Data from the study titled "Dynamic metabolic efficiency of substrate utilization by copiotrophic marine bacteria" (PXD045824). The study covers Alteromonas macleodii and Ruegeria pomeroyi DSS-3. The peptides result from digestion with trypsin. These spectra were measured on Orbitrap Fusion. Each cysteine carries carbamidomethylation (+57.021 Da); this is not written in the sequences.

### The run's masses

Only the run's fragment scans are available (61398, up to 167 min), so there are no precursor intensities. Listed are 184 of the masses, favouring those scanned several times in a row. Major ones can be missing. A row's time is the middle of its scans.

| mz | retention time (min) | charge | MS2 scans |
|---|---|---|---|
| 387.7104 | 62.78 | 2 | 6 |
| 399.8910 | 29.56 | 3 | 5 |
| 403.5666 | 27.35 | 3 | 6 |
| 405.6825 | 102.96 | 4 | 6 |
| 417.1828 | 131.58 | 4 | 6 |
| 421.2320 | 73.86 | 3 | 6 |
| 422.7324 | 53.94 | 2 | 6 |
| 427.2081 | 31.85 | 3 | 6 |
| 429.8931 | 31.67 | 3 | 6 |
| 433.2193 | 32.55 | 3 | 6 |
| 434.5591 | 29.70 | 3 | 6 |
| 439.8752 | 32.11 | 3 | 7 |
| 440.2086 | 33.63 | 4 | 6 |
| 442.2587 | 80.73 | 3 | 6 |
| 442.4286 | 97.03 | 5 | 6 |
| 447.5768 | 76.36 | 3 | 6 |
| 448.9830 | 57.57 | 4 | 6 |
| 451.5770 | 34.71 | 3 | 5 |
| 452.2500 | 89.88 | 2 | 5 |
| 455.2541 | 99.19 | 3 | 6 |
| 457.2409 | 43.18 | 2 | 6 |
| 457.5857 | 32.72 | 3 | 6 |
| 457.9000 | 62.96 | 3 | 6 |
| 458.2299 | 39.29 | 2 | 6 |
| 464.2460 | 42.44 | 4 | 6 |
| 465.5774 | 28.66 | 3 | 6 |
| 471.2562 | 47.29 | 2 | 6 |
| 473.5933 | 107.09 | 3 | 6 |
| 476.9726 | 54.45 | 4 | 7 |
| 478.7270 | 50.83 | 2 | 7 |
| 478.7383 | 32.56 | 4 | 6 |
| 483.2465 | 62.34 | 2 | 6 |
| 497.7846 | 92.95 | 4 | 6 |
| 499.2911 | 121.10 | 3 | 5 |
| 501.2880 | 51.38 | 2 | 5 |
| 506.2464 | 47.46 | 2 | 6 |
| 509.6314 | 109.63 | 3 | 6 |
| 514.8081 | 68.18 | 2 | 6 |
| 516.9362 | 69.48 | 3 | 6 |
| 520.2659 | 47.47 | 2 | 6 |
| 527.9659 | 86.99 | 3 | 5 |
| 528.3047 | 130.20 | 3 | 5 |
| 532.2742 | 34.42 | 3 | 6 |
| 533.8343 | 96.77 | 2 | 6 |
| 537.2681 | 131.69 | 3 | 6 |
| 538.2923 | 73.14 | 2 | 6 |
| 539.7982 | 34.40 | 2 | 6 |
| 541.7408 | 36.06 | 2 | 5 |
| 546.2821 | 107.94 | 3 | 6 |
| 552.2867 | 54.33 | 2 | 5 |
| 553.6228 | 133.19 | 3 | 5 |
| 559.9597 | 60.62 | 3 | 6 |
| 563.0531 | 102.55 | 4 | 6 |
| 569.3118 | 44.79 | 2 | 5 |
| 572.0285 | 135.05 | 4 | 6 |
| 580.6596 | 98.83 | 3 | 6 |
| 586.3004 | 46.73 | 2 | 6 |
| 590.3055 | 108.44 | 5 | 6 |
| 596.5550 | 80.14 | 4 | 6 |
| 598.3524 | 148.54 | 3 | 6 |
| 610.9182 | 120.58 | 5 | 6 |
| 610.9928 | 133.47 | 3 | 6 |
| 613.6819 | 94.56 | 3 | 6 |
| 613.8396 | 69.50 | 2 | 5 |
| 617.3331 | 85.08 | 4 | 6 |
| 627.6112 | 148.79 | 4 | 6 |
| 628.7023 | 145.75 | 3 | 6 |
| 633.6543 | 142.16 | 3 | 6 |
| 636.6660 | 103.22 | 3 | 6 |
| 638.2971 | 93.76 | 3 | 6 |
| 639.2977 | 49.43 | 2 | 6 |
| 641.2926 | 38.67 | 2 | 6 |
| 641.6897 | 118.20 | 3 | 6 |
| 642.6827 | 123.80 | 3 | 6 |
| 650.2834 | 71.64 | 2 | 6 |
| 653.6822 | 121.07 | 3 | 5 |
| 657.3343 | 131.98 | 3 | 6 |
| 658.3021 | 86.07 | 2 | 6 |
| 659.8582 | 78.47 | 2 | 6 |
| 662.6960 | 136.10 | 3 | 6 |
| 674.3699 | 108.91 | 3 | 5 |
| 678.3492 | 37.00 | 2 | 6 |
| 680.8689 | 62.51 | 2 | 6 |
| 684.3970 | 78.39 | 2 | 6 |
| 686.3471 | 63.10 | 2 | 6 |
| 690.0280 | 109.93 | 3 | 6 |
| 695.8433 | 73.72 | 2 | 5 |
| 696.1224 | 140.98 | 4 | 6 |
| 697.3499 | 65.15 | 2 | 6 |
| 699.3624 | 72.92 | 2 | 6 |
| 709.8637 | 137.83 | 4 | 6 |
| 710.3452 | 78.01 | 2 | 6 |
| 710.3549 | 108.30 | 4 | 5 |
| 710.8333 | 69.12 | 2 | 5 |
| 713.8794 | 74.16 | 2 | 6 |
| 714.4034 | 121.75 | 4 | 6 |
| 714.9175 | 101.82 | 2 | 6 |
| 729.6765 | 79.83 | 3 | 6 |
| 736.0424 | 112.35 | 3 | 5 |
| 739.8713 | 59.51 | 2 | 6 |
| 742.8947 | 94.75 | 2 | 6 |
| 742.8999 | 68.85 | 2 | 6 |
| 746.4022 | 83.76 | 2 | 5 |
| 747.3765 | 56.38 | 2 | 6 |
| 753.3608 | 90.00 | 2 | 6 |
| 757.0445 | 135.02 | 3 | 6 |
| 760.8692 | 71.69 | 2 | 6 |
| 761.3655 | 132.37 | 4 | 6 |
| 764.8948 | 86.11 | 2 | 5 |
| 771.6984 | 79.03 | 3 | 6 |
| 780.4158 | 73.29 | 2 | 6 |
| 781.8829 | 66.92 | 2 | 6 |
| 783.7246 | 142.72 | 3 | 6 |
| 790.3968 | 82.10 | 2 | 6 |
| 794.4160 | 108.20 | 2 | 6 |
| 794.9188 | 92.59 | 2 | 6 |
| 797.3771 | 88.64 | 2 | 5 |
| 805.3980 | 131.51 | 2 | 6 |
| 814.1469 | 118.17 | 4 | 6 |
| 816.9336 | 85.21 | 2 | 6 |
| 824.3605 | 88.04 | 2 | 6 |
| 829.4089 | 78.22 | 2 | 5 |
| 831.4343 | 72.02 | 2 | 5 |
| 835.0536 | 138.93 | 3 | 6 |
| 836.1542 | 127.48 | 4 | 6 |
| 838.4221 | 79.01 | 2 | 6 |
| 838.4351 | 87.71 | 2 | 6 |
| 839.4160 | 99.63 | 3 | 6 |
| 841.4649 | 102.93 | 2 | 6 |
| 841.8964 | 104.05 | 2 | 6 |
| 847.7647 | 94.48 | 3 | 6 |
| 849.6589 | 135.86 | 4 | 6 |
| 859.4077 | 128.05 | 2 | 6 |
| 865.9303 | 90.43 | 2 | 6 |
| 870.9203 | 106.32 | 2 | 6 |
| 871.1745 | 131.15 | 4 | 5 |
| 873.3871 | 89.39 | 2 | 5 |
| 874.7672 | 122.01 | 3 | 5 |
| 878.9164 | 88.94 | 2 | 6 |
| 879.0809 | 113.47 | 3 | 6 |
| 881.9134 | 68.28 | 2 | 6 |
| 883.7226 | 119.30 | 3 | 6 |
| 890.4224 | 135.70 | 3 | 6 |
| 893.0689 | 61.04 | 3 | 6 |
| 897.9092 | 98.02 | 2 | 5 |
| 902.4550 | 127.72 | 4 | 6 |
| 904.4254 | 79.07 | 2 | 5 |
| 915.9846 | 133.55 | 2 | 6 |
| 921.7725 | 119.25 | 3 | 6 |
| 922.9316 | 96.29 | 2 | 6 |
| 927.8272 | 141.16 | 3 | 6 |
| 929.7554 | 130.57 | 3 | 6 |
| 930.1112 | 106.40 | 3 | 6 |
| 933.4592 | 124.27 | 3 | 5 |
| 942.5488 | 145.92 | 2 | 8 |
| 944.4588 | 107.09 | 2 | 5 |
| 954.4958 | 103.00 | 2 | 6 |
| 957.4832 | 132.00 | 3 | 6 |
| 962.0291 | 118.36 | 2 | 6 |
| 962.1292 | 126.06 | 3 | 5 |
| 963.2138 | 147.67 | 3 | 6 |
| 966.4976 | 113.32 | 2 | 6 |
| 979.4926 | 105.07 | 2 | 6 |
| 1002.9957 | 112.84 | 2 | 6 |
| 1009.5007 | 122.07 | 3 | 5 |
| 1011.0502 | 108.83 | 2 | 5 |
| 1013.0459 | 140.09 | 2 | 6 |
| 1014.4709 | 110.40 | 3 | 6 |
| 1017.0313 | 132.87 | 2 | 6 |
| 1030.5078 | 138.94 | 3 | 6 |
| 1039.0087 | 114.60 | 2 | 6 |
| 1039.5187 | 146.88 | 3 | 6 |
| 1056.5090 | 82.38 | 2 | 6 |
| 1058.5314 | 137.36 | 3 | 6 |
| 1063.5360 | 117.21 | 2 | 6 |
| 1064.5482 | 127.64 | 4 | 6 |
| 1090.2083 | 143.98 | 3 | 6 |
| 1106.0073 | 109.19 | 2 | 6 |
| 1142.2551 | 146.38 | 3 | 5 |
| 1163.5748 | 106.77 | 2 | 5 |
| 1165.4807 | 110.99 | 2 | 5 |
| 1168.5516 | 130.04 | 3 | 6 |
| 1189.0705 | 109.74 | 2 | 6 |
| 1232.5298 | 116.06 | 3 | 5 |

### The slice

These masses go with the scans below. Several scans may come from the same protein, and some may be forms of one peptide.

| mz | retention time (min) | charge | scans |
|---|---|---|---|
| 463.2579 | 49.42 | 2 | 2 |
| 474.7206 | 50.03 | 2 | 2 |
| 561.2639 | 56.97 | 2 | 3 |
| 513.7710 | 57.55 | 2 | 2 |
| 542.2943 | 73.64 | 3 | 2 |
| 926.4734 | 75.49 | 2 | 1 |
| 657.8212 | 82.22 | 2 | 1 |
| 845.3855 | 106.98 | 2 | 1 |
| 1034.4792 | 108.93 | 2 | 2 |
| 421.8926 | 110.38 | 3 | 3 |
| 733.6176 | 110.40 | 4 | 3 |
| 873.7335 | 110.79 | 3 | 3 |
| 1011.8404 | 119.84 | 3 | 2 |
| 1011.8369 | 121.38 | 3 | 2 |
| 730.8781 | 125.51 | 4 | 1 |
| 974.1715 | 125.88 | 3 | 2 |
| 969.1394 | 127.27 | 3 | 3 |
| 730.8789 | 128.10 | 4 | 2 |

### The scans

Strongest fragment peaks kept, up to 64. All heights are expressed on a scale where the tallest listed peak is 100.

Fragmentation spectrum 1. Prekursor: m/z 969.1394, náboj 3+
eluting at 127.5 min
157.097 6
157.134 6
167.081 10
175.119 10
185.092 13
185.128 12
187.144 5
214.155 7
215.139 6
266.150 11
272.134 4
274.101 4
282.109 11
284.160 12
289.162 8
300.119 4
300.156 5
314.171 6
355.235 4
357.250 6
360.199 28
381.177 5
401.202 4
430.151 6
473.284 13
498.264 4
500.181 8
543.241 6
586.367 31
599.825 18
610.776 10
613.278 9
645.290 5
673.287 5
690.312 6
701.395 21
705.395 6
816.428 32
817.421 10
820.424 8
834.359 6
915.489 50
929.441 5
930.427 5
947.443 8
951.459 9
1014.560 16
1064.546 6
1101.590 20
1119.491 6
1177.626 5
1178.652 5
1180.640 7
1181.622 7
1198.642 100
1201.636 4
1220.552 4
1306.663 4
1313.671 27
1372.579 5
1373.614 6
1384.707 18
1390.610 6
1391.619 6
Best hit: IAENDFGSLGDTSTLADPSVVDDLIANR
Probability correct: 99%
Matched peaks:
157.10	internal-PS-CO
157.13	a2
167.08	internal-PS-H2O
175.12	y1
185.09	internal-PS
185.13	b2
187.14	internal-TL-CO
215.14	internal-TL
266.15	internal-PSV-H2O
272.13	y2-NH3
274.10	internal-GDT
282.11	internal-DPS-H2O
284.16	internal-PSV
289.16	y2
300.12	internal-DPS
300.16	internal-LAD
314.17	b3
360.20	y3
401.20	internal-TLAD
473.28	y4
543.24	b5
586.37	y5
599.83	y11++
673.29	b6-NH3
690.31	b6
701.40	y6
816.43	y7
834.36	b8
915.49	y8
929.44	b9-H2O
930.43	b9-NH3
947.44	b9
1014.56	y9
1101.59	y10
1119.49	b11
1180.64	y11-H2O
1181.62	y11-NH3
1198.64	y11
1220.55	b12
1313.67	y12
1384.71	y13
1390.61	b14-H2O
1391.62	b14-H2O M+1

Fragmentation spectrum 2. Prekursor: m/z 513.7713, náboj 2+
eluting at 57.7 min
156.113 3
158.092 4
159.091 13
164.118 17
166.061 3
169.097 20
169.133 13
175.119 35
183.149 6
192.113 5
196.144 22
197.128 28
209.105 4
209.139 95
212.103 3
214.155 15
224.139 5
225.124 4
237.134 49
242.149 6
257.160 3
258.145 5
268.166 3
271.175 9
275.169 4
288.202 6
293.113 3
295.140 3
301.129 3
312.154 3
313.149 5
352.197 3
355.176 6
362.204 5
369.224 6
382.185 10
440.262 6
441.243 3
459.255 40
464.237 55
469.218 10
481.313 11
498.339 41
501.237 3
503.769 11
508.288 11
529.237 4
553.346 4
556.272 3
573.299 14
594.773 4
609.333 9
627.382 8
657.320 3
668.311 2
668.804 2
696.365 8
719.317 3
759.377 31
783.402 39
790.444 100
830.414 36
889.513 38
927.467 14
Best hit: VPAWNPSQK
Probability correct: 99%
Matched peaks:
159.09	immonium W
169.13	a2
197.13	b2
257.16	y2-H2O
258.15	y2-NH3
268.17	b3
275.17	y2
295.14	internal-PSQ-H2O
313.15	internal-PSQ
355.18	internal-PAW
362.20	y3
441.24	y4-H2O
459.26	y4
464.24	y8++
469.22	internal-PAWN
556.27	y5-NH3
573.30	y5
759.38	y6
830.41	y7
927.47	y8
Likely interfering peptide: HVYEPIIR, charge 2, m/z 513.79; its peaks: y1 175.12, b2 237.13, y2 288.20, y4 498.34, b4 529.24, y5 627.38, y6 790.44, y7 889.51

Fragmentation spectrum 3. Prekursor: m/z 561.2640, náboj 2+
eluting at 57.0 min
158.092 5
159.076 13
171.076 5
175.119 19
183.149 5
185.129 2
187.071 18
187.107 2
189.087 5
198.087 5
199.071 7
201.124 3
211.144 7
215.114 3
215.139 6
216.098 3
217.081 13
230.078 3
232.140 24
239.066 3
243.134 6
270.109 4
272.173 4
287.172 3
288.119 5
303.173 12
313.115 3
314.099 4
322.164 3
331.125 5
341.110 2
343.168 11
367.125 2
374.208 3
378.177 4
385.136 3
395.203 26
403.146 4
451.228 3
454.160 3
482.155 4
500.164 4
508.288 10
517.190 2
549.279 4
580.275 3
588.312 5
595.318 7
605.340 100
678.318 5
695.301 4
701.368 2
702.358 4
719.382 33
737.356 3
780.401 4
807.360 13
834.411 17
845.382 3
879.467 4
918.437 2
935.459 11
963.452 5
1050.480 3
Best hit: ADTDNPLYGR
Probability correct: 99%
Matched peaks:
158.09	y1-NH3
159.08	a2
175.12	y1
183.15	internal-PL-CO
187.07	b2
189.09	internal-DT-CO
199.07	internal-DT-H2O
211.14	internal-PL
215.11	y2-NH3
217.08	internal-DT
230.08	internal-DN
232.14	y2
270.11	b3-H2O
288.12	b3
303.17	y5++
313.12	internal-TDN-H2O
331.13	internal-TDN
374.21	internal-PLY
378.18	y3-NH3
385.14	b4-H2O
395.20	y3
403.15	b4
500.16	b5-NH3
508.29	y4
517.19	b5
588.31	y5-NH3
605.34	y5
702.36	y6-NH3
719.38	y6
834.41	y7
918.44	y8-NH3
935.46	y8
1050.48	y9

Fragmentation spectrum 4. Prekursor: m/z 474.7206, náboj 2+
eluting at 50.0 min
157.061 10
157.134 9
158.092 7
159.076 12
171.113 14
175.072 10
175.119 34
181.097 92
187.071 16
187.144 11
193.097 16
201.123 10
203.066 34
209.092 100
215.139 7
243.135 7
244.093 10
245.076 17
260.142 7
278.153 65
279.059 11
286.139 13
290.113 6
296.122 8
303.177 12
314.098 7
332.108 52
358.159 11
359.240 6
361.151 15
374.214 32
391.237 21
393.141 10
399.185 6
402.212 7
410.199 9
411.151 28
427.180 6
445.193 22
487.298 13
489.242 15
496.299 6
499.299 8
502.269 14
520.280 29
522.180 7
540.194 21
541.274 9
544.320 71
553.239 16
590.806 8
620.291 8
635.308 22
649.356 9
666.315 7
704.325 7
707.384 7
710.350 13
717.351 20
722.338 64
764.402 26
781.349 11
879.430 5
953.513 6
Best hit: EPSDELMK
Probability correct: 99%
Matched peaks:
209.09	b2-H2O
260.14	y2-H2O
278.15	y2
286.14	a3
296.12	b3-H2O
314.10	internal-SDE-H2O
332.11	internal-SDE
358.16	internal-DEL
374.21	y3-NH3
391.24	y3
410.20	y7++
411.15	b4-H2O
445.19	internal-SDEL
502.27	y4-H2O
520.28	y4
540.19	b5-H2O
635.31	y5
704.33	y6-H2O
722.34	y6

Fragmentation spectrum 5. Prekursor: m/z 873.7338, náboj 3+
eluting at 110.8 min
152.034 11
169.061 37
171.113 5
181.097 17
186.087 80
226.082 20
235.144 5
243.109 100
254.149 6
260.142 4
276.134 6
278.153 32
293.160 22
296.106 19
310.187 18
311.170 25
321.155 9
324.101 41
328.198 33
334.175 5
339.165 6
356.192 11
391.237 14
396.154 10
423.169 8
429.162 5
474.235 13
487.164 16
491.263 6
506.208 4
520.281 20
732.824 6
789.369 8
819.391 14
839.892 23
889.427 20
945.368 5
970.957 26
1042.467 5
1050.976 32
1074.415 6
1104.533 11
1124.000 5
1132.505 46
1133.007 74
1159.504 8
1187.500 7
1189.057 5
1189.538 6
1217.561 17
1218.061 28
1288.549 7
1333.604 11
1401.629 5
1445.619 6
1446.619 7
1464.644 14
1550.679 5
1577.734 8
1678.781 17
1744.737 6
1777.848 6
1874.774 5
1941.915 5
Against scan 4, the neutral mass is about 1670.75 Da heavier. The peaks in common include that scan's y2, y3 and y4.
Best hit: GQGIYCYVTLMNDREPSDELMK
Probability correct: 99%
Matched peaks:
169.06	b2-NH3
171.11	internal-GI
186.09	b2
226.08	b3-NH3
243.11	b3
260.14	y2-H2O
278.15	y2
296.11	internal-YC-CO
324.10	internal-YC
328.20	a4
334.18	internal-GIY
339.17	b4-NH3
356.19	b4
391.24	y3
423.17	internal-CYV
429.16	internal-EPSD
487.16	internal-YCY
520.28	y4
732.82	y12++
789.37	y13++
819.39	y7
839.89	y14++
889.43	y15++
970.96	y16++
1042.47	b9
1050.98	y17++
1104.53	y9
1124.00	y18-NH3++
1132.51	y18++
1133.01	y18++ M+1
1189.06	y19++
1217.56	y20++
1218.06	y20++ M+1
1333.60	y11
1464.64	y12
1577.73	y13
1678.78	y14
1777.85	y15

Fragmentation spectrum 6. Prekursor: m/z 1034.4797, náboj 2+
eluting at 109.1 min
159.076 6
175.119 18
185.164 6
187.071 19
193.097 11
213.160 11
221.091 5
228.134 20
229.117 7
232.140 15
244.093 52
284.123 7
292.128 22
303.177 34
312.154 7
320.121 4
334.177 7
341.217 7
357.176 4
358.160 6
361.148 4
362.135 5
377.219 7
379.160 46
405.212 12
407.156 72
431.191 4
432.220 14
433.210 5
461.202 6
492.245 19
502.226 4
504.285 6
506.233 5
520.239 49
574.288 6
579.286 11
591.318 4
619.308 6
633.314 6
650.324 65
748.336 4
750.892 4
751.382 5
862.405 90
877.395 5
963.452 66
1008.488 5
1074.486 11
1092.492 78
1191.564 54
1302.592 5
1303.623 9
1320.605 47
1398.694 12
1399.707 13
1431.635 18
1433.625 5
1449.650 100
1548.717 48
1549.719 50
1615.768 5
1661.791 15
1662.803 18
Best hit: DAGYLVEEVETPDAFEAGR
Probability correct: 99%
Matched peaks:
159.08	a2
175.12	y1
185.16	internal-LV-CO
187.07	b2
193.10	internal-GY-CO
213.16	internal-LV
221.09	internal-GY
229.12	internal-VE
232.14	y2
244.09	b3
284.12	internal-PDA
292.13	internal-AGY
303.18	y3
334.18	internal-GYL
358.16	internal-VEE
379.16	a4
405.21	internal-AGYL
407.16	b4
431.19	internal-PDAF
432.22	y4
492.25	a5
502.23	b5-H2O
520.24	b5
579.29	y5
619.31	b6
650.32	y6
862.41	y8
877.40	b8
963.45	y9
1074.49	y10-H2O
1092.49	y10
1191.56	y11
1302.59	y12-H2O
1320.61	y12
1431.64	y13-H2O
1449.65	y13
1548.72	y14
1549.72	y14 M+1
1661.79	y15
1662.80	y15 M+1

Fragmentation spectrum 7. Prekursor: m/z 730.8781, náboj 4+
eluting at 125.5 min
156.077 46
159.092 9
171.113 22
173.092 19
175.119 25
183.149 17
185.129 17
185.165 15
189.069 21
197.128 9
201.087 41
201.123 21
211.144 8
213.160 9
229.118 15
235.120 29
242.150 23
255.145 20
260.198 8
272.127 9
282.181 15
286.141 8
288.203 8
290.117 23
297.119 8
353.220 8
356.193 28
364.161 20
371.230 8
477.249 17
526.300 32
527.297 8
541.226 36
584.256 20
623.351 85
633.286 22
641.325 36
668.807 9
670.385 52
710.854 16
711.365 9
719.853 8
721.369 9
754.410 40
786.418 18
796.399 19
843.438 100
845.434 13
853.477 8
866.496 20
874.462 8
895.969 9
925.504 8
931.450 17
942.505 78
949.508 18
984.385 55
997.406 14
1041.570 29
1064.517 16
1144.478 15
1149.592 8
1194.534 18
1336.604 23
Best hit: MGTAEVESALVAHAAVAEAAVVGYPHEIK
Probability correct: 90%
Matched peaks:
189.07	b2
242.15	internal-AAV
260.20	y2
290.12	b3
364.16	internal-PHE
371.23	y3-H2O
477.25	internal-PHEI
526.30	y4
623.35	y5
710.85	b15-H2O++
719.85	b15++
786.42	y6
843.44	y7
931.45	b20-H2O++
942.51	y8
1041.57	y9

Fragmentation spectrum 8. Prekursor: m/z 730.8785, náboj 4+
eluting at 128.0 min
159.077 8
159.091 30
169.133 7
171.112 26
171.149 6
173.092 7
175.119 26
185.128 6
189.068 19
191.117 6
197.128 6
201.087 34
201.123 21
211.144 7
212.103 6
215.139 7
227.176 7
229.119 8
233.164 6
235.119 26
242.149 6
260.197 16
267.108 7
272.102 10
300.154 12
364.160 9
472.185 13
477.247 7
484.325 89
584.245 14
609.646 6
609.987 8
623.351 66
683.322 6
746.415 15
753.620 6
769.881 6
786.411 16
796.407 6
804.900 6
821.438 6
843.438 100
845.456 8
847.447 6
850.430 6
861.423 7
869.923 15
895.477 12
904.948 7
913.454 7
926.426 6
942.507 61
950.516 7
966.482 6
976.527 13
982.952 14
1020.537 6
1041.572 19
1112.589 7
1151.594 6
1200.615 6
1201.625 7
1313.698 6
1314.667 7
Same precursor as scan 7, but 2 min later. The peaks in common include scan 7's b2, y2, y5, y6, y7, y8 and y9.
Best hit: MGTAEVESALVAHAAVAEAAVVGYPHEIK
Probability correct: 90%
Matched peaks:
189.07	b2
242.15	internal-AAV
260.20	y2
272.10	b3-H2O
300.15	internal-AEV
364.16	internal-PHE
472.19	b5-H2O
477.25	internal-PHEI
623.35	y5
786.41	y6
804.90	b17++
843.44	y7
904.95	b19++
942.51	y8
1041.57	y9
1112.59	y10

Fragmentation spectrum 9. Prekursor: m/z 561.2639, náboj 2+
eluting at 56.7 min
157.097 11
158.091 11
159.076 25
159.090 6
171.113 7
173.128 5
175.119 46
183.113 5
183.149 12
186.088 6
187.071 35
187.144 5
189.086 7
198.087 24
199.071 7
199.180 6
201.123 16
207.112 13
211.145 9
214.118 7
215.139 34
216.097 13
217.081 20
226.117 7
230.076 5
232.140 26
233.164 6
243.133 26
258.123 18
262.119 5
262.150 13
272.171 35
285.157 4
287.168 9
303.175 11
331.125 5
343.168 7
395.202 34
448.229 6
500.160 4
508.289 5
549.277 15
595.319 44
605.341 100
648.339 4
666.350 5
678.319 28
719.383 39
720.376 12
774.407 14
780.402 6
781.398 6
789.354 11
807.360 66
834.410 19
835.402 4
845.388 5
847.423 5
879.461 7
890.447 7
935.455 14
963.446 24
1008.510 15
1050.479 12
Same precursor as scan 3 and at about the same time. Shared peaks include that scan's y3, y4, y5, y5++, y6, y7, y8 and y9.
Best hit: ADTDNPLYGR
Probability correct: 99%
Matched peaks:
158.09	y1-NH3
159.08	a2
175.12	y1
187.07	b2
232.14	y2
303.18	y5++
331.13	internal-TDN
395.20	y3
500.16	b5-NH3
508.29	y4
605.34	y5
719.38	y6
834.41	y7
935.46	y8
1050.48	y9

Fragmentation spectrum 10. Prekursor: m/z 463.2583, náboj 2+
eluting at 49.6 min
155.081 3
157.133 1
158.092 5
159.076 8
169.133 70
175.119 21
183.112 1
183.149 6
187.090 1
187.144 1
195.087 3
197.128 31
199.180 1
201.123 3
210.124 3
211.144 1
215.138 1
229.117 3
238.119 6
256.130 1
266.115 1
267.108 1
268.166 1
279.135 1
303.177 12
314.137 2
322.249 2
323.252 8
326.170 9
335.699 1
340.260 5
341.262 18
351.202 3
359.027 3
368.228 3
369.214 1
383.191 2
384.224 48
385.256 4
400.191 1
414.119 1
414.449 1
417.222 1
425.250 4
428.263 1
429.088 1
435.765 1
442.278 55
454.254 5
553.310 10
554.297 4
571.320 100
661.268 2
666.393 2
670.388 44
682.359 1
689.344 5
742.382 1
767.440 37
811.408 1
Best hit: GTPVEGPIR
Probability correct: 99%
Matched peaks:
155.08	internal-GP
158.09	y1-NH3
159.08	b2
169.13	internal-PV-CO
175.12	y1
183.15	internal-PI-CO
197.13	internal-PV
201.12	internal-VE-CO
211.14	internal-PI
229.12	internal-VE
238.12	b3-H2O
256.13	b3
268.17	internal-GPI
326.17	internal-PVE
335.70	y6++
368.23	y3-NH3
383.19	internal-PVEG
384.22	y7++
385.26	y3
425.25	y4-NH3
442.28	y4
454.25	prec-H2O++
553.31	y5-H2O
554.30	y5-NH3
571.32	y5
670.39	y6
767.44	y7

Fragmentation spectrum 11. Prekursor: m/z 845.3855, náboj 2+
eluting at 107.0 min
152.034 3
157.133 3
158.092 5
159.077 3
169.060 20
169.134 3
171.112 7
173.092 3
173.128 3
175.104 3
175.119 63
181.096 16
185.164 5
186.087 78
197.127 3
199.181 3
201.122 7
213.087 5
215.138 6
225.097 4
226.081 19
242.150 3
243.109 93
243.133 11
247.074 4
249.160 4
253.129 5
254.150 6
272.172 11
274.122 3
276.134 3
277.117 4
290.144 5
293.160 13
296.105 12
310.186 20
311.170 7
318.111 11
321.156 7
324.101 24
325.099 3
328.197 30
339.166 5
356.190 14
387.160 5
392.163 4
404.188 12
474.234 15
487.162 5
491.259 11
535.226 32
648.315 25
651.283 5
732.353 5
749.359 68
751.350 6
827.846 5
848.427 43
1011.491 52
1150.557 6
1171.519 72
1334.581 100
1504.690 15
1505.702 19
Against scan 5, this peptide measures about 929.42 Da lighter. Shared peaks include scan 5's b2, b3 and b4. Moved by the same mass: scan 5's y11 to 404.19 (y3 here), y12 to 535.23 (y4 here), y13 to 648.32 (y5 here), y14 to 749.36 (y6 here), y15 to 848.43 (y7 here).
Best hit: GQGIYCYVTLMNDR
Probability correct: 99%
Matched peaks:
158.09	a2
169.06	b2-NH3
171.11	internal-GI
173.13	internal-VT-CO
175.12	y1
186.09	b2
197.13	internal-TL-H2O
201.12	internal-VT
215.14	internal-TL
225.10	b3-H2O
226.08	b3-NH3
243.11	b3
290.14	y2
296.11	internal-YC-CO
324.10	internal-YC
328.20	a4
339.17	b4-NH3
356.19	b4
387.16	y3-NH3
404.19	y3
487.16	internal-YCY
535.23	y4
648.32	y5
749.36	y6
848.43	y7
1011.49	y8
1171.52	y9
1334.58	y10
1504.69	y12
1505.70	y12 M+1

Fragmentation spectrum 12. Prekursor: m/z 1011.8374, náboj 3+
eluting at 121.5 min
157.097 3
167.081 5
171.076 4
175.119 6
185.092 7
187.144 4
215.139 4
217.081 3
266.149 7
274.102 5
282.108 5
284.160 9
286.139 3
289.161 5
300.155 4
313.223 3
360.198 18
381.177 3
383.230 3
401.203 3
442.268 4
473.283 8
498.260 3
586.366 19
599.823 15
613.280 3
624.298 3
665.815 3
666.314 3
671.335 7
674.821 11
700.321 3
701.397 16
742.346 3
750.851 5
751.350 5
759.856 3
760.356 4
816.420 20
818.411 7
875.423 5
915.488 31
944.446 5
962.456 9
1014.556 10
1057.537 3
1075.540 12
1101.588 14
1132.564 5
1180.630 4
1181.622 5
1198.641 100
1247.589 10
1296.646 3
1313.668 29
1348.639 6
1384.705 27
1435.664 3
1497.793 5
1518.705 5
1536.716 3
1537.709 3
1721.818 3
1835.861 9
Against scan 1, the neutral mass is about 128.09 Da heavier. Shared peaks include scan 1's y7, y8, y9, y10, y11, y11++, y12 and y13. Moved by the same mass: scan 1's b2 to 313.22 (b3 here), b3 to 442.27 (b4 here), b5 to 671.34 (b6 here), b6 to 818.41 (b7 here), b8 to 962.46 (b9 here).
Best hit: KIAENDFGSLGDTSTLADPSVVDDLIANR
Probability correct: 99%
Matched peaks:
157.10	internal-PS-CO
167.08	internal-PS-H2O
175.12	y1
185.09	internal-PS
187.14	internal-TL-CO
215.14	internal-TL
217.08	internal-DT
266.15	internal-PSV-H2O
274.10	internal-GDT
284.16	internal-PSV
286.14	internal-LGD
289.16	y2
300.16	internal-LAD
313.22	b3
360.20	y3
383.23	internal-PSVV
401.20	internal-TLAD
442.27	b4
473.28	y4
586.37	y5
599.82	y11++
613.28	internal-PSVVDD
624.30	b12++
665.82	b13-H2O++
666.31	b13-NH3++
671.34	b6
674.82	b13++
701.40	y6
759.86	b15-H2O++
760.36	b15-H2O++ M+1
816.42	y7
818.41	b7
875.42	b8
915.49	y8
944.45	b9-H2O
962.46	b9
1014.56	y9
1057.54	b10-H2O
1075.54	b10
1101.59	y10
1132.56	b11
1180.63	y11-H2O
1181.62	y11-NH3
1198.64	y11
1247.59	b12
1313.67	y12
1348.64	b13
1384.71	y13
1435.66	b14
1497.79	y14
1518.71	b15-H2O
1536.72	b15
1537.71	b15 M+1
1835.86	b18

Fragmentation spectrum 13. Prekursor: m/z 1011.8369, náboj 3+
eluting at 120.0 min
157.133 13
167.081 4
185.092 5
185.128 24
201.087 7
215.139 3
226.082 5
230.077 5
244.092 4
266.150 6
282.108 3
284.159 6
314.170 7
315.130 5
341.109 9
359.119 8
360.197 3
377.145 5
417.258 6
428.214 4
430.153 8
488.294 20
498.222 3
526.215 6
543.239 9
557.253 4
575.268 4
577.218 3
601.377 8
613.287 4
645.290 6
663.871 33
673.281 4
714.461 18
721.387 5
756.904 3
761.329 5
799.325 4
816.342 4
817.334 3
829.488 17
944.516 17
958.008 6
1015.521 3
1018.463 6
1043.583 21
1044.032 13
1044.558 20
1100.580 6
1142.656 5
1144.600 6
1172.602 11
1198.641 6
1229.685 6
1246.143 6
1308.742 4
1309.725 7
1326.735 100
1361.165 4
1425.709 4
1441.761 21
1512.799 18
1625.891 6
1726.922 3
Against scan 1, this peptide measures about 128.09 Da heavier. Shared peaks include that scan's b2, b3 and b5. Moved by the same mass, divided by the ion's charge: scan 1's y8 to 1043.58 (y10 here), y9 to 1142.66 (y11 here), y10 to 1229.69 (y12 here), y11 to 1326.74 (y13 here), y11++ to 663.87 (y13++ here).
Best hit: IAENDFGSLGDTSTLADPSVVDDLIANRAG
Probability correct: 90%
Matched peaks:
157.13	a2
185.13	b2
314.17	b3
428.21	b4
526.22	b5-NH3
543.24	b5
663.87	y13++
673.28	b6-NH3
721.39	y14++
756.90	y15++
816.34	b8-H2O
817.33	b8-NH3
958.01	y19++
1015.52	y20++
1043.58	y10
1044.03	y21++
1100.58	y22++
1142.66	y11
1172.60	y24++
1229.69	y12
1246.14	y25++
1326.74	y13
1441.76	y14
1512.80	y15
1625.89	y16
1726.92	y17

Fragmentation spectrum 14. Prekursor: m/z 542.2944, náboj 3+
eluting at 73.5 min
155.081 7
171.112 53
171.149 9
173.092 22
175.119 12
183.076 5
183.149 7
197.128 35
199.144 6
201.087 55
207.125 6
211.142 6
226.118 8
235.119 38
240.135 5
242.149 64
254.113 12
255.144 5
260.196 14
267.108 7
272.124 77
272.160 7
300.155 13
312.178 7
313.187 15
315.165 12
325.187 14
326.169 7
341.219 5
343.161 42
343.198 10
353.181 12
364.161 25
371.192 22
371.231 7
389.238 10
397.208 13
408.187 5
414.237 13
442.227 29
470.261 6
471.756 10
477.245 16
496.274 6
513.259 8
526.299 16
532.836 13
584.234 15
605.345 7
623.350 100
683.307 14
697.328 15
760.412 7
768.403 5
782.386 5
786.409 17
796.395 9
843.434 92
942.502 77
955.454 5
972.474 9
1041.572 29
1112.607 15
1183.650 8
Compared with scan 7, the neutral mass is about 1295.62 Da lighter. The peaks in common include scan 7's y2, y4, y5, y6, y7, y8 and y9.
Best hit: AAVAEAAVVGYPHEIK
Probability correct: 99%
Matched peaks:
171.11	internal-AV
171.15	internal-VV-CO
173.09	internal-AE-CO
183.08	internal-AE-H2O
199.14	internal-VV
201.09	internal-AE
207.13	internal-PH-CO
235.12	internal-PH
242.15	b3
254.11	internal-AEA-H2O
260.20	y2
267.11	internal-HE
272.12	internal-AEA
300.16	internal-VAE
312.18	y5++
313.19	b4
341.22	internal-AAVV
343.16	internal-AEAA
364.16	internal-PHE
371.19	internal-AVAE
371.23	y3-H2O
389.24	y3
414.24	a5
442.23	b5
471.76	y8++
477.25	internal-PHEI
513.26	b6
526.30	y4
605.35	y5-H2O
623.35	y5
768.40	y6-H2O
786.41	y6
843.43	y7
942.50	y8
1041.57	y9
1112.61	y10
1183.65	y11

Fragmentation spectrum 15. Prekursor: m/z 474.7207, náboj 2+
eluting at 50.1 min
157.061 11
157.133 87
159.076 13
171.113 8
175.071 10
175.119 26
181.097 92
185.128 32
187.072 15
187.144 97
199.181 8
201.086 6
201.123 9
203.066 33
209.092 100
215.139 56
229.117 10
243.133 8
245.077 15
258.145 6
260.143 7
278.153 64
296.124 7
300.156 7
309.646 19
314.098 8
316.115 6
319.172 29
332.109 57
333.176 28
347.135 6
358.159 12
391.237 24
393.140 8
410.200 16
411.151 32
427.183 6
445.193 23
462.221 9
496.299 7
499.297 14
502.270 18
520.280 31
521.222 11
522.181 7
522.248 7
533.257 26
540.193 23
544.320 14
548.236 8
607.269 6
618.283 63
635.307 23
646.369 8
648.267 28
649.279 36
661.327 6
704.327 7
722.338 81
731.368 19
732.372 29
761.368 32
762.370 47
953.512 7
Same precursor as scan 4 and at about the same time. Recurring here: scan 4's y2, y3, y4, y5, y6 and y7++.
Best hit: EPSDELMK
Probability correct: 99%
Matched peaks:
209.09	b2-H2O
260.14	y2-H2O
278.15	y2
296.12	b3-H2O
309.65	y5-NH3++
314.10	internal-SDE-H2O
332.11	internal-SDE
358.16	internal-DEL
391.24	y3
410.20	y7++
411.15	b4-H2O
445.19	internal-SDEL
502.27	y4-H2O
520.28	y4
540.19	b5-H2O
618.28	y5-NH3
635.31	y5
704.33	y6-H2O
722.34	y6
Likely interfering peptide: ALIDAEGEK, charge 2, m/z 473.25; its peaks: b2 185.13, y3 333.18, y4 462.22, y5 533.26, y7 761.37

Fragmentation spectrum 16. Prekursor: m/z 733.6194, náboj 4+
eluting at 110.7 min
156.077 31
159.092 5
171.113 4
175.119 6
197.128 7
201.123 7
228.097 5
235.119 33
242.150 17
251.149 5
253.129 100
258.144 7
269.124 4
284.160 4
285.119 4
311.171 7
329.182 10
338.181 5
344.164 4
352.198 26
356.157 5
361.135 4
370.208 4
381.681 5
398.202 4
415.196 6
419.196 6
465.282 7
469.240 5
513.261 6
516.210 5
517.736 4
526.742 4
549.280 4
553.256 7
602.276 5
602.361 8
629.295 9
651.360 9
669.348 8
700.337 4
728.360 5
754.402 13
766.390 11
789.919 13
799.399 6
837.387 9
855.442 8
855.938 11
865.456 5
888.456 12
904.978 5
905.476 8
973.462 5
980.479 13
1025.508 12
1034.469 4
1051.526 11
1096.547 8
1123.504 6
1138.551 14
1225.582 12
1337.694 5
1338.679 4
Best hit: HISPGGSSGGAGSAVMAGIGALAHGNDIGGSLR
Probability correct: 90%
Matched peaks:
175.12	y1
242.15	internal-AGI
251.15	b2
258.14	internal-SAV
338.18	b3
381.68	b9-H2O++
419.20	b10++
513.26	y10++
517.74	b13-H2O++
526.74	b13++
549.28	b6
553.26	b14-H2O++
602.36	y6
669.35	y14++
754.40	y16++
789.92	y17++
837.39	b10
855.44	y18++
855.94	y18++ M+1
888.46	y9
904.98	y19++
905.48	y19++ M+1
1025.51	y10
1034.47	b13-H2O
1096.55	y11
1123.50	b14
1337.69	y14

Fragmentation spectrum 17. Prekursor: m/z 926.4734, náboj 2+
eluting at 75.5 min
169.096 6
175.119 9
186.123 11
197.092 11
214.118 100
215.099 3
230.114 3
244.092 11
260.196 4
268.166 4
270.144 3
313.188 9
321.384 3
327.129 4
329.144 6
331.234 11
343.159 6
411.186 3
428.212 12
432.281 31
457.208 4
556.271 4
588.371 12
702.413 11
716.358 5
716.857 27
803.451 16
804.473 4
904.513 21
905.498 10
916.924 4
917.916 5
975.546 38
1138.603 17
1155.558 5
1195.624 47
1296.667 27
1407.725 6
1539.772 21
Best hit: VNVDQTGYATTNGVTALK
Probability correct: 99%
Matched peaks:
186.12	a2
197.09	b2-NH3
214.12	b2
230.11	internal-QT
244.09	internal-DQ
260.20	y2
313.19	b3
329.14	internal-NVD
331.23	y3
343.16	internal-VDQ
411.19	b4-NH3
428.21	b4
432.28	y4
556.27	b5
588.37	y6
702.41	y7
803.45	y8
904.51	y9
975.55	y10
1138.60	y11
1195.62	y12
1296.67	y13
1407.73	y14-NH3
1539.77	y15

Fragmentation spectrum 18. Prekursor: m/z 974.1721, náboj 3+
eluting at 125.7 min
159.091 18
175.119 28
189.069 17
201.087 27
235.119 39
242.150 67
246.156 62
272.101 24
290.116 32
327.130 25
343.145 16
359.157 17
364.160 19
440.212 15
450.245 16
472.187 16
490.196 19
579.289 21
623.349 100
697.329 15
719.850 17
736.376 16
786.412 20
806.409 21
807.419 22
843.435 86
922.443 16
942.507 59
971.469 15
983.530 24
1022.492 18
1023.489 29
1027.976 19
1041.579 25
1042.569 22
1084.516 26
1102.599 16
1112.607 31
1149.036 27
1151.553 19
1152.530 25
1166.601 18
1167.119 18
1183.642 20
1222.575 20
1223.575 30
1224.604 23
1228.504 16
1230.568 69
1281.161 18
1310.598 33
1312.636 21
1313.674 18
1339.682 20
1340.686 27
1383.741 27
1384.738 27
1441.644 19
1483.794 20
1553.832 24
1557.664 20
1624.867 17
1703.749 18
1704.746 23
Same neutral mass as scan 8, in a different charge state, but 2 min earlier. Shared peaks include that scan's b2, y5, y6, y7, y8, y9 and y10.
Best hit: MGTAEVESALVAHAAVAEAAVVGYPHEIK
Probability correct: 90%
Matched peaks:
189.07	b2
242.15	internal-AAV
290.12	b3
343.15	b4-H2O
359.16	internal-GTAE
364.16	internal-PHE
472.19	b5-H2O
490.20	b5
623.35	y5
719.85	b15++
786.41	y6
843.44	y7
942.51	y8
1041.58	y9
1112.61	y10
1183.64	y11
1553.83	y15
1624.87	y16

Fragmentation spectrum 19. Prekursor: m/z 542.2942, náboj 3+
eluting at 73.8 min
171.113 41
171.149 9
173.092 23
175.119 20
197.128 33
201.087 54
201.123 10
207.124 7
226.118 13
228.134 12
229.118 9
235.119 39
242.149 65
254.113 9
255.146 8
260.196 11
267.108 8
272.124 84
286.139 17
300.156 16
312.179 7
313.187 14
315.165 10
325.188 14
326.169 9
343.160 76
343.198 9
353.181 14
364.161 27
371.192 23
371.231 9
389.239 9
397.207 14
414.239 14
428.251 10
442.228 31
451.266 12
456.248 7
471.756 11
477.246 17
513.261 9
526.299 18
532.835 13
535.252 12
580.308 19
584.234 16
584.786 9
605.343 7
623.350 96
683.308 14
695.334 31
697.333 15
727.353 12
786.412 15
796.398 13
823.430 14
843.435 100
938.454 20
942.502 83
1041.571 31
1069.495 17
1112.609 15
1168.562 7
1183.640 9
Same precursor as scan 14 and at about the same time. The peaks in common include that scan's y5++, y6, y7, y8, y8++, y9, y10 and y11.
Best hit: AAVAEAAVVGYPHEIK
Probability correct: 99%
Matched peaks:
242.15	b3
254.11	internal-AEA-H2O
260.20	y2
272.12	internal-AEA
300.16	internal-VAE
312.18	y5++
313.19	b4
343.16	internal-AEAA
364.16	internal-PHE
371.19	internal-AVAE
371.23	y3-H2O
389.24	y3
442.23	b5
471.76	y8++
477.25	internal-PHEI
513.26	b6
526.30	y4
605.34	y5-H2O
623.35	y5
786.41	y6
843.44	y7
942.50	y8
1041.57	y9
1112.61	y10
1183.64	y11

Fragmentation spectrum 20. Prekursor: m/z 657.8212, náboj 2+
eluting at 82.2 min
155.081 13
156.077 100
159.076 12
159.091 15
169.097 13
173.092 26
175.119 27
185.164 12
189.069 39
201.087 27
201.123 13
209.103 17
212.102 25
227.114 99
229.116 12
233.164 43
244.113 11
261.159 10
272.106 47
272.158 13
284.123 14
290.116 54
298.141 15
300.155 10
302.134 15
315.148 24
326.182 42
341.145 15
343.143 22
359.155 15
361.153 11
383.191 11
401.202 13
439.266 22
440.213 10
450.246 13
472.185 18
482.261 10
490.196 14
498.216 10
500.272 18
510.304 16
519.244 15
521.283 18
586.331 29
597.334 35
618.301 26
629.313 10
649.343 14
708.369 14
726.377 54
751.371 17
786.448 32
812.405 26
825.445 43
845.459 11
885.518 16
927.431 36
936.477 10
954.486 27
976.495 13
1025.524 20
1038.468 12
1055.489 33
Compared with scan 18, the neutral mass is about 1605.87 Da lighter. The peaks in common include that scan's b2, b3 and b5.
Best hit: MGTAEVESALVAH
Probability correct: 99%
Matched peaks:
155.08	internal-TA-H2O
156.08	y1
159.08	internal-GT
173.09	internal-TA
189.07	b2
201.09	internal-AE
201.12	internal-EV-CO
209.10	y2-H2O
227.11	y2
229.12	internal-EV
272.11	b3-H2O
272.16	internal-SAL
284.12	internal-TAE-H2O
290.12	b3
300.16	internal-AEV
302.13	internal-TAE
326.18	y3
343.14	b4-H2O
359.16	internal-GTAE
361.15	b4
401.20	internal-TAEV
439.27	y4
472.19	b5-H2O
490.20	b5
510.30	y5
597.33	y6
708.37	y7-H2O
726.38	y7
825.45	y8
936.48	y9-H2O
954.49	y9
1025.52	y10

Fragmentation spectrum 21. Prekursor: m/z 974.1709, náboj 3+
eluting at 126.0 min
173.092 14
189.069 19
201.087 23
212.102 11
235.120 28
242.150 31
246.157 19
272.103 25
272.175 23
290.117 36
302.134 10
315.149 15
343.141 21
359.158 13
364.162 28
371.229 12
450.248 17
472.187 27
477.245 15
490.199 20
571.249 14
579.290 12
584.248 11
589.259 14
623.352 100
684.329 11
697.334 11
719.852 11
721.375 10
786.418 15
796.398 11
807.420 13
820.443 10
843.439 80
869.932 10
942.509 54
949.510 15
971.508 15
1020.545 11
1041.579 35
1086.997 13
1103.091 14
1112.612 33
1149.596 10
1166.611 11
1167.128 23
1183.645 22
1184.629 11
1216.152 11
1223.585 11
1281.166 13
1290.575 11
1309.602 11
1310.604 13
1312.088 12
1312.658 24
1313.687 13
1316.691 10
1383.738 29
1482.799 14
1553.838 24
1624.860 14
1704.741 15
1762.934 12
Same precursor as scan 18 and at about the same time. The peaks in common include scan 18's y6, y7, y8, y9, y10, y11, y15 and y16.
Best hit: MGTAEVESALVAHAAVAEAAVVGYPHEIK
Probability correct: 99%
Matched peaks:
173.09	internal-TA
189.07	b2
201.09	internal-AE
235.12	internal-PH
242.15	internal-AAV
272.10	b3-H2O
290.12	b3
302.13	internal-TAE
343.14	b4-H2O
359.16	internal-GTAE
364.16	internal-PHE
371.23	y3-H2O
472.19	b5-H2O
477.25	internal-PHEI
490.20	b5
571.25	b6-H2O
589.26	b6
623.35	y5
684.33	b14++
719.85	b15++
786.42	y6
843.44	y7
942.51	y8
1041.58	y9
1112.61	y10
1149.60	b24++
1166.61	y23++
1183.65	y11
1216.15	y24++
1383.74	y13
1482.80	y14
1553.84	y15
1624.86	y16

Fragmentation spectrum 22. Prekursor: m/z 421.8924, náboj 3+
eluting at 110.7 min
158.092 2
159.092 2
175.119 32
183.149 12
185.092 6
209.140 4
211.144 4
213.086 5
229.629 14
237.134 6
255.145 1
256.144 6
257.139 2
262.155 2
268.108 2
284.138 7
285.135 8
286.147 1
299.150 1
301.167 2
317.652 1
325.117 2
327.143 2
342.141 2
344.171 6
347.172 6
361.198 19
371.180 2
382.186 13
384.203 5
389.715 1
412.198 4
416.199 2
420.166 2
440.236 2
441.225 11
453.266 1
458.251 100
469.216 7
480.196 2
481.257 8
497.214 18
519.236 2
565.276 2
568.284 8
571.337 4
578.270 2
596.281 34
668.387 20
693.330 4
Best hit: DPFHVPLPWR
Probability correct: 99%
Matched peaks:
158.09	y1-NH3
159.09	immonium W
175.12	y1
183.15	internal-PL-CO
185.09	a2
209.14	internal-HV-CO
211.14	internal-PL
213.09	b2
229.63	y3++
237.13	internal-HV
256.14	internal-PW-CO
257.14	internal-FH-CO
284.14	internal-PW
285.14	internal-FH
342.14	b3-H2O
344.17	y2-NH3
347.17	b6++
361.20	y2
382.19	internal-PFH
384.20	internal-FHV
440.24	y3-H2O
441.23	y3-NH3
458.25	y3
469.22	a4
481.26	internal-PFHV
497.21	b4
568.28	a5
571.34	y4
578.27	b5-H2O
596.28	b5
668.39	y5
693.33	b6

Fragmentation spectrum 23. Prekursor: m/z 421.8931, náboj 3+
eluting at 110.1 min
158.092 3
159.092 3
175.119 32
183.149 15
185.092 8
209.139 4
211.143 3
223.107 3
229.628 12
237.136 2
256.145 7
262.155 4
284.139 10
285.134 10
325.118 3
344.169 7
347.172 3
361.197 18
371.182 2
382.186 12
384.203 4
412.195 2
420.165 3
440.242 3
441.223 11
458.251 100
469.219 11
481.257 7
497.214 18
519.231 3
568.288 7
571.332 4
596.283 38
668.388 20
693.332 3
The same precursor as scan 22. The peaks in common include that scan's b6, b6++, y1, y2, y3, y3++, y4 and y5.
Best hit: DPFHVPLPWR
Probability correct: 99%
Matched peaks:
158.09	y1-NH3
159.09	immonium W
175.12	y1
183.15	internal-PL-CO
185.09	a2
209.14	internal-HV-CO
211.14	internal-PL
229.63	y3++
237.14	internal-HV
256.15	internal-PW-CO
284.14	internal-PW
285.13	internal-FH
344.17	y2-NH3
347.17	b6++
361.20	y2
382.19	internal-PFH
384.20	internal-FHV
440.24	y3-H2O
441.22	y3-NH3
458.25	y3
469.22	a4
481.26	internal-PFHV
497.21	b4
568.29	a5
571.33	y4
596.28	b5
668.39	y5
693.33	b6

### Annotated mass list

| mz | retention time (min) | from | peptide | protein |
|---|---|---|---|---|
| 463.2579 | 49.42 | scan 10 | GTPVEGPIR | Amidase family protein (Q5LPB0) |
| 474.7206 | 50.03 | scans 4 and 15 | EPSDELMK | acs |
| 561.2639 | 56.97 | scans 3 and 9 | ADTDNPLYGR | Amidase family protein (Q5LPB0) |
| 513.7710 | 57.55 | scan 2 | VPAWNPSQK | Amidase family protein (Q5LPB0) |
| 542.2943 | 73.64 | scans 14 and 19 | AAVAEAAVVGYPHEIK | acs |
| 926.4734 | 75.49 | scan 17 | VNVDQTGYATTNGVTALK | Amidase family protein (Q5LPB0) |
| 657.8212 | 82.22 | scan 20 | MGTAEVESALVAH | acs |
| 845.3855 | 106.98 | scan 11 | GQGIYCYVTLMNDR | acs |
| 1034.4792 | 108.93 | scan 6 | DAGYLVEEVETPDAFEAGR | Amidase family protein (Q5LPB0) |
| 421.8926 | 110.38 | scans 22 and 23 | DPFHVPLPWR | Amidase family protein (Q5LPB0) |
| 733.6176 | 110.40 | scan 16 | HISPGGSSGGAGSAVMAGIGALAHGNDIGGSLR | Amidase family protein (Q5LPB0) |
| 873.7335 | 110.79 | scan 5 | GQGIYCYVTLMNDREPSDELMK | acs |
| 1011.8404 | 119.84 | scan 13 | IAENDFGSLGDTSTLADPSVVDDLIANRAG | acs |
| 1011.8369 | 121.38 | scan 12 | KIAENDFGSLGDTSTLADPSVVDDLIANR | acs |
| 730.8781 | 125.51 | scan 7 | MGTAEVESALVAHAAVAEAAVVGYPHEIK | acs |
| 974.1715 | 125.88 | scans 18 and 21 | MGTAEVESALVAHAAVAEAAVVGYPHEIK | acs |
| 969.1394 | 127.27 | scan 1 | IAENDFGSLGDTSTLADPSVVDDLIANR | acs |
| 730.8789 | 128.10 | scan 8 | MGTAEVESALVAHAAVAEAAVVGYPHEIK | acs |

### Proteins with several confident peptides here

- Scans 1, 4, 5, 7, 8, 11, 12, 13, 14, 15, 18, 19, 20 and 21: 9 peptides of Acetyl-coenzyme A synthetase (acs, Q5LSF5). These scans cover residues 533-583 and 623-653 of its 654 residues.
- Scans 2, 3, 6, 9, 10, 16, 17, 22 and 23: 7 peptides of Amidase family protein (SPO2938, Q5LPB0). These scans cover residues 83-100, 134-143, 151-183, 201-209, 246-264 and 293-311 of its 476 residues.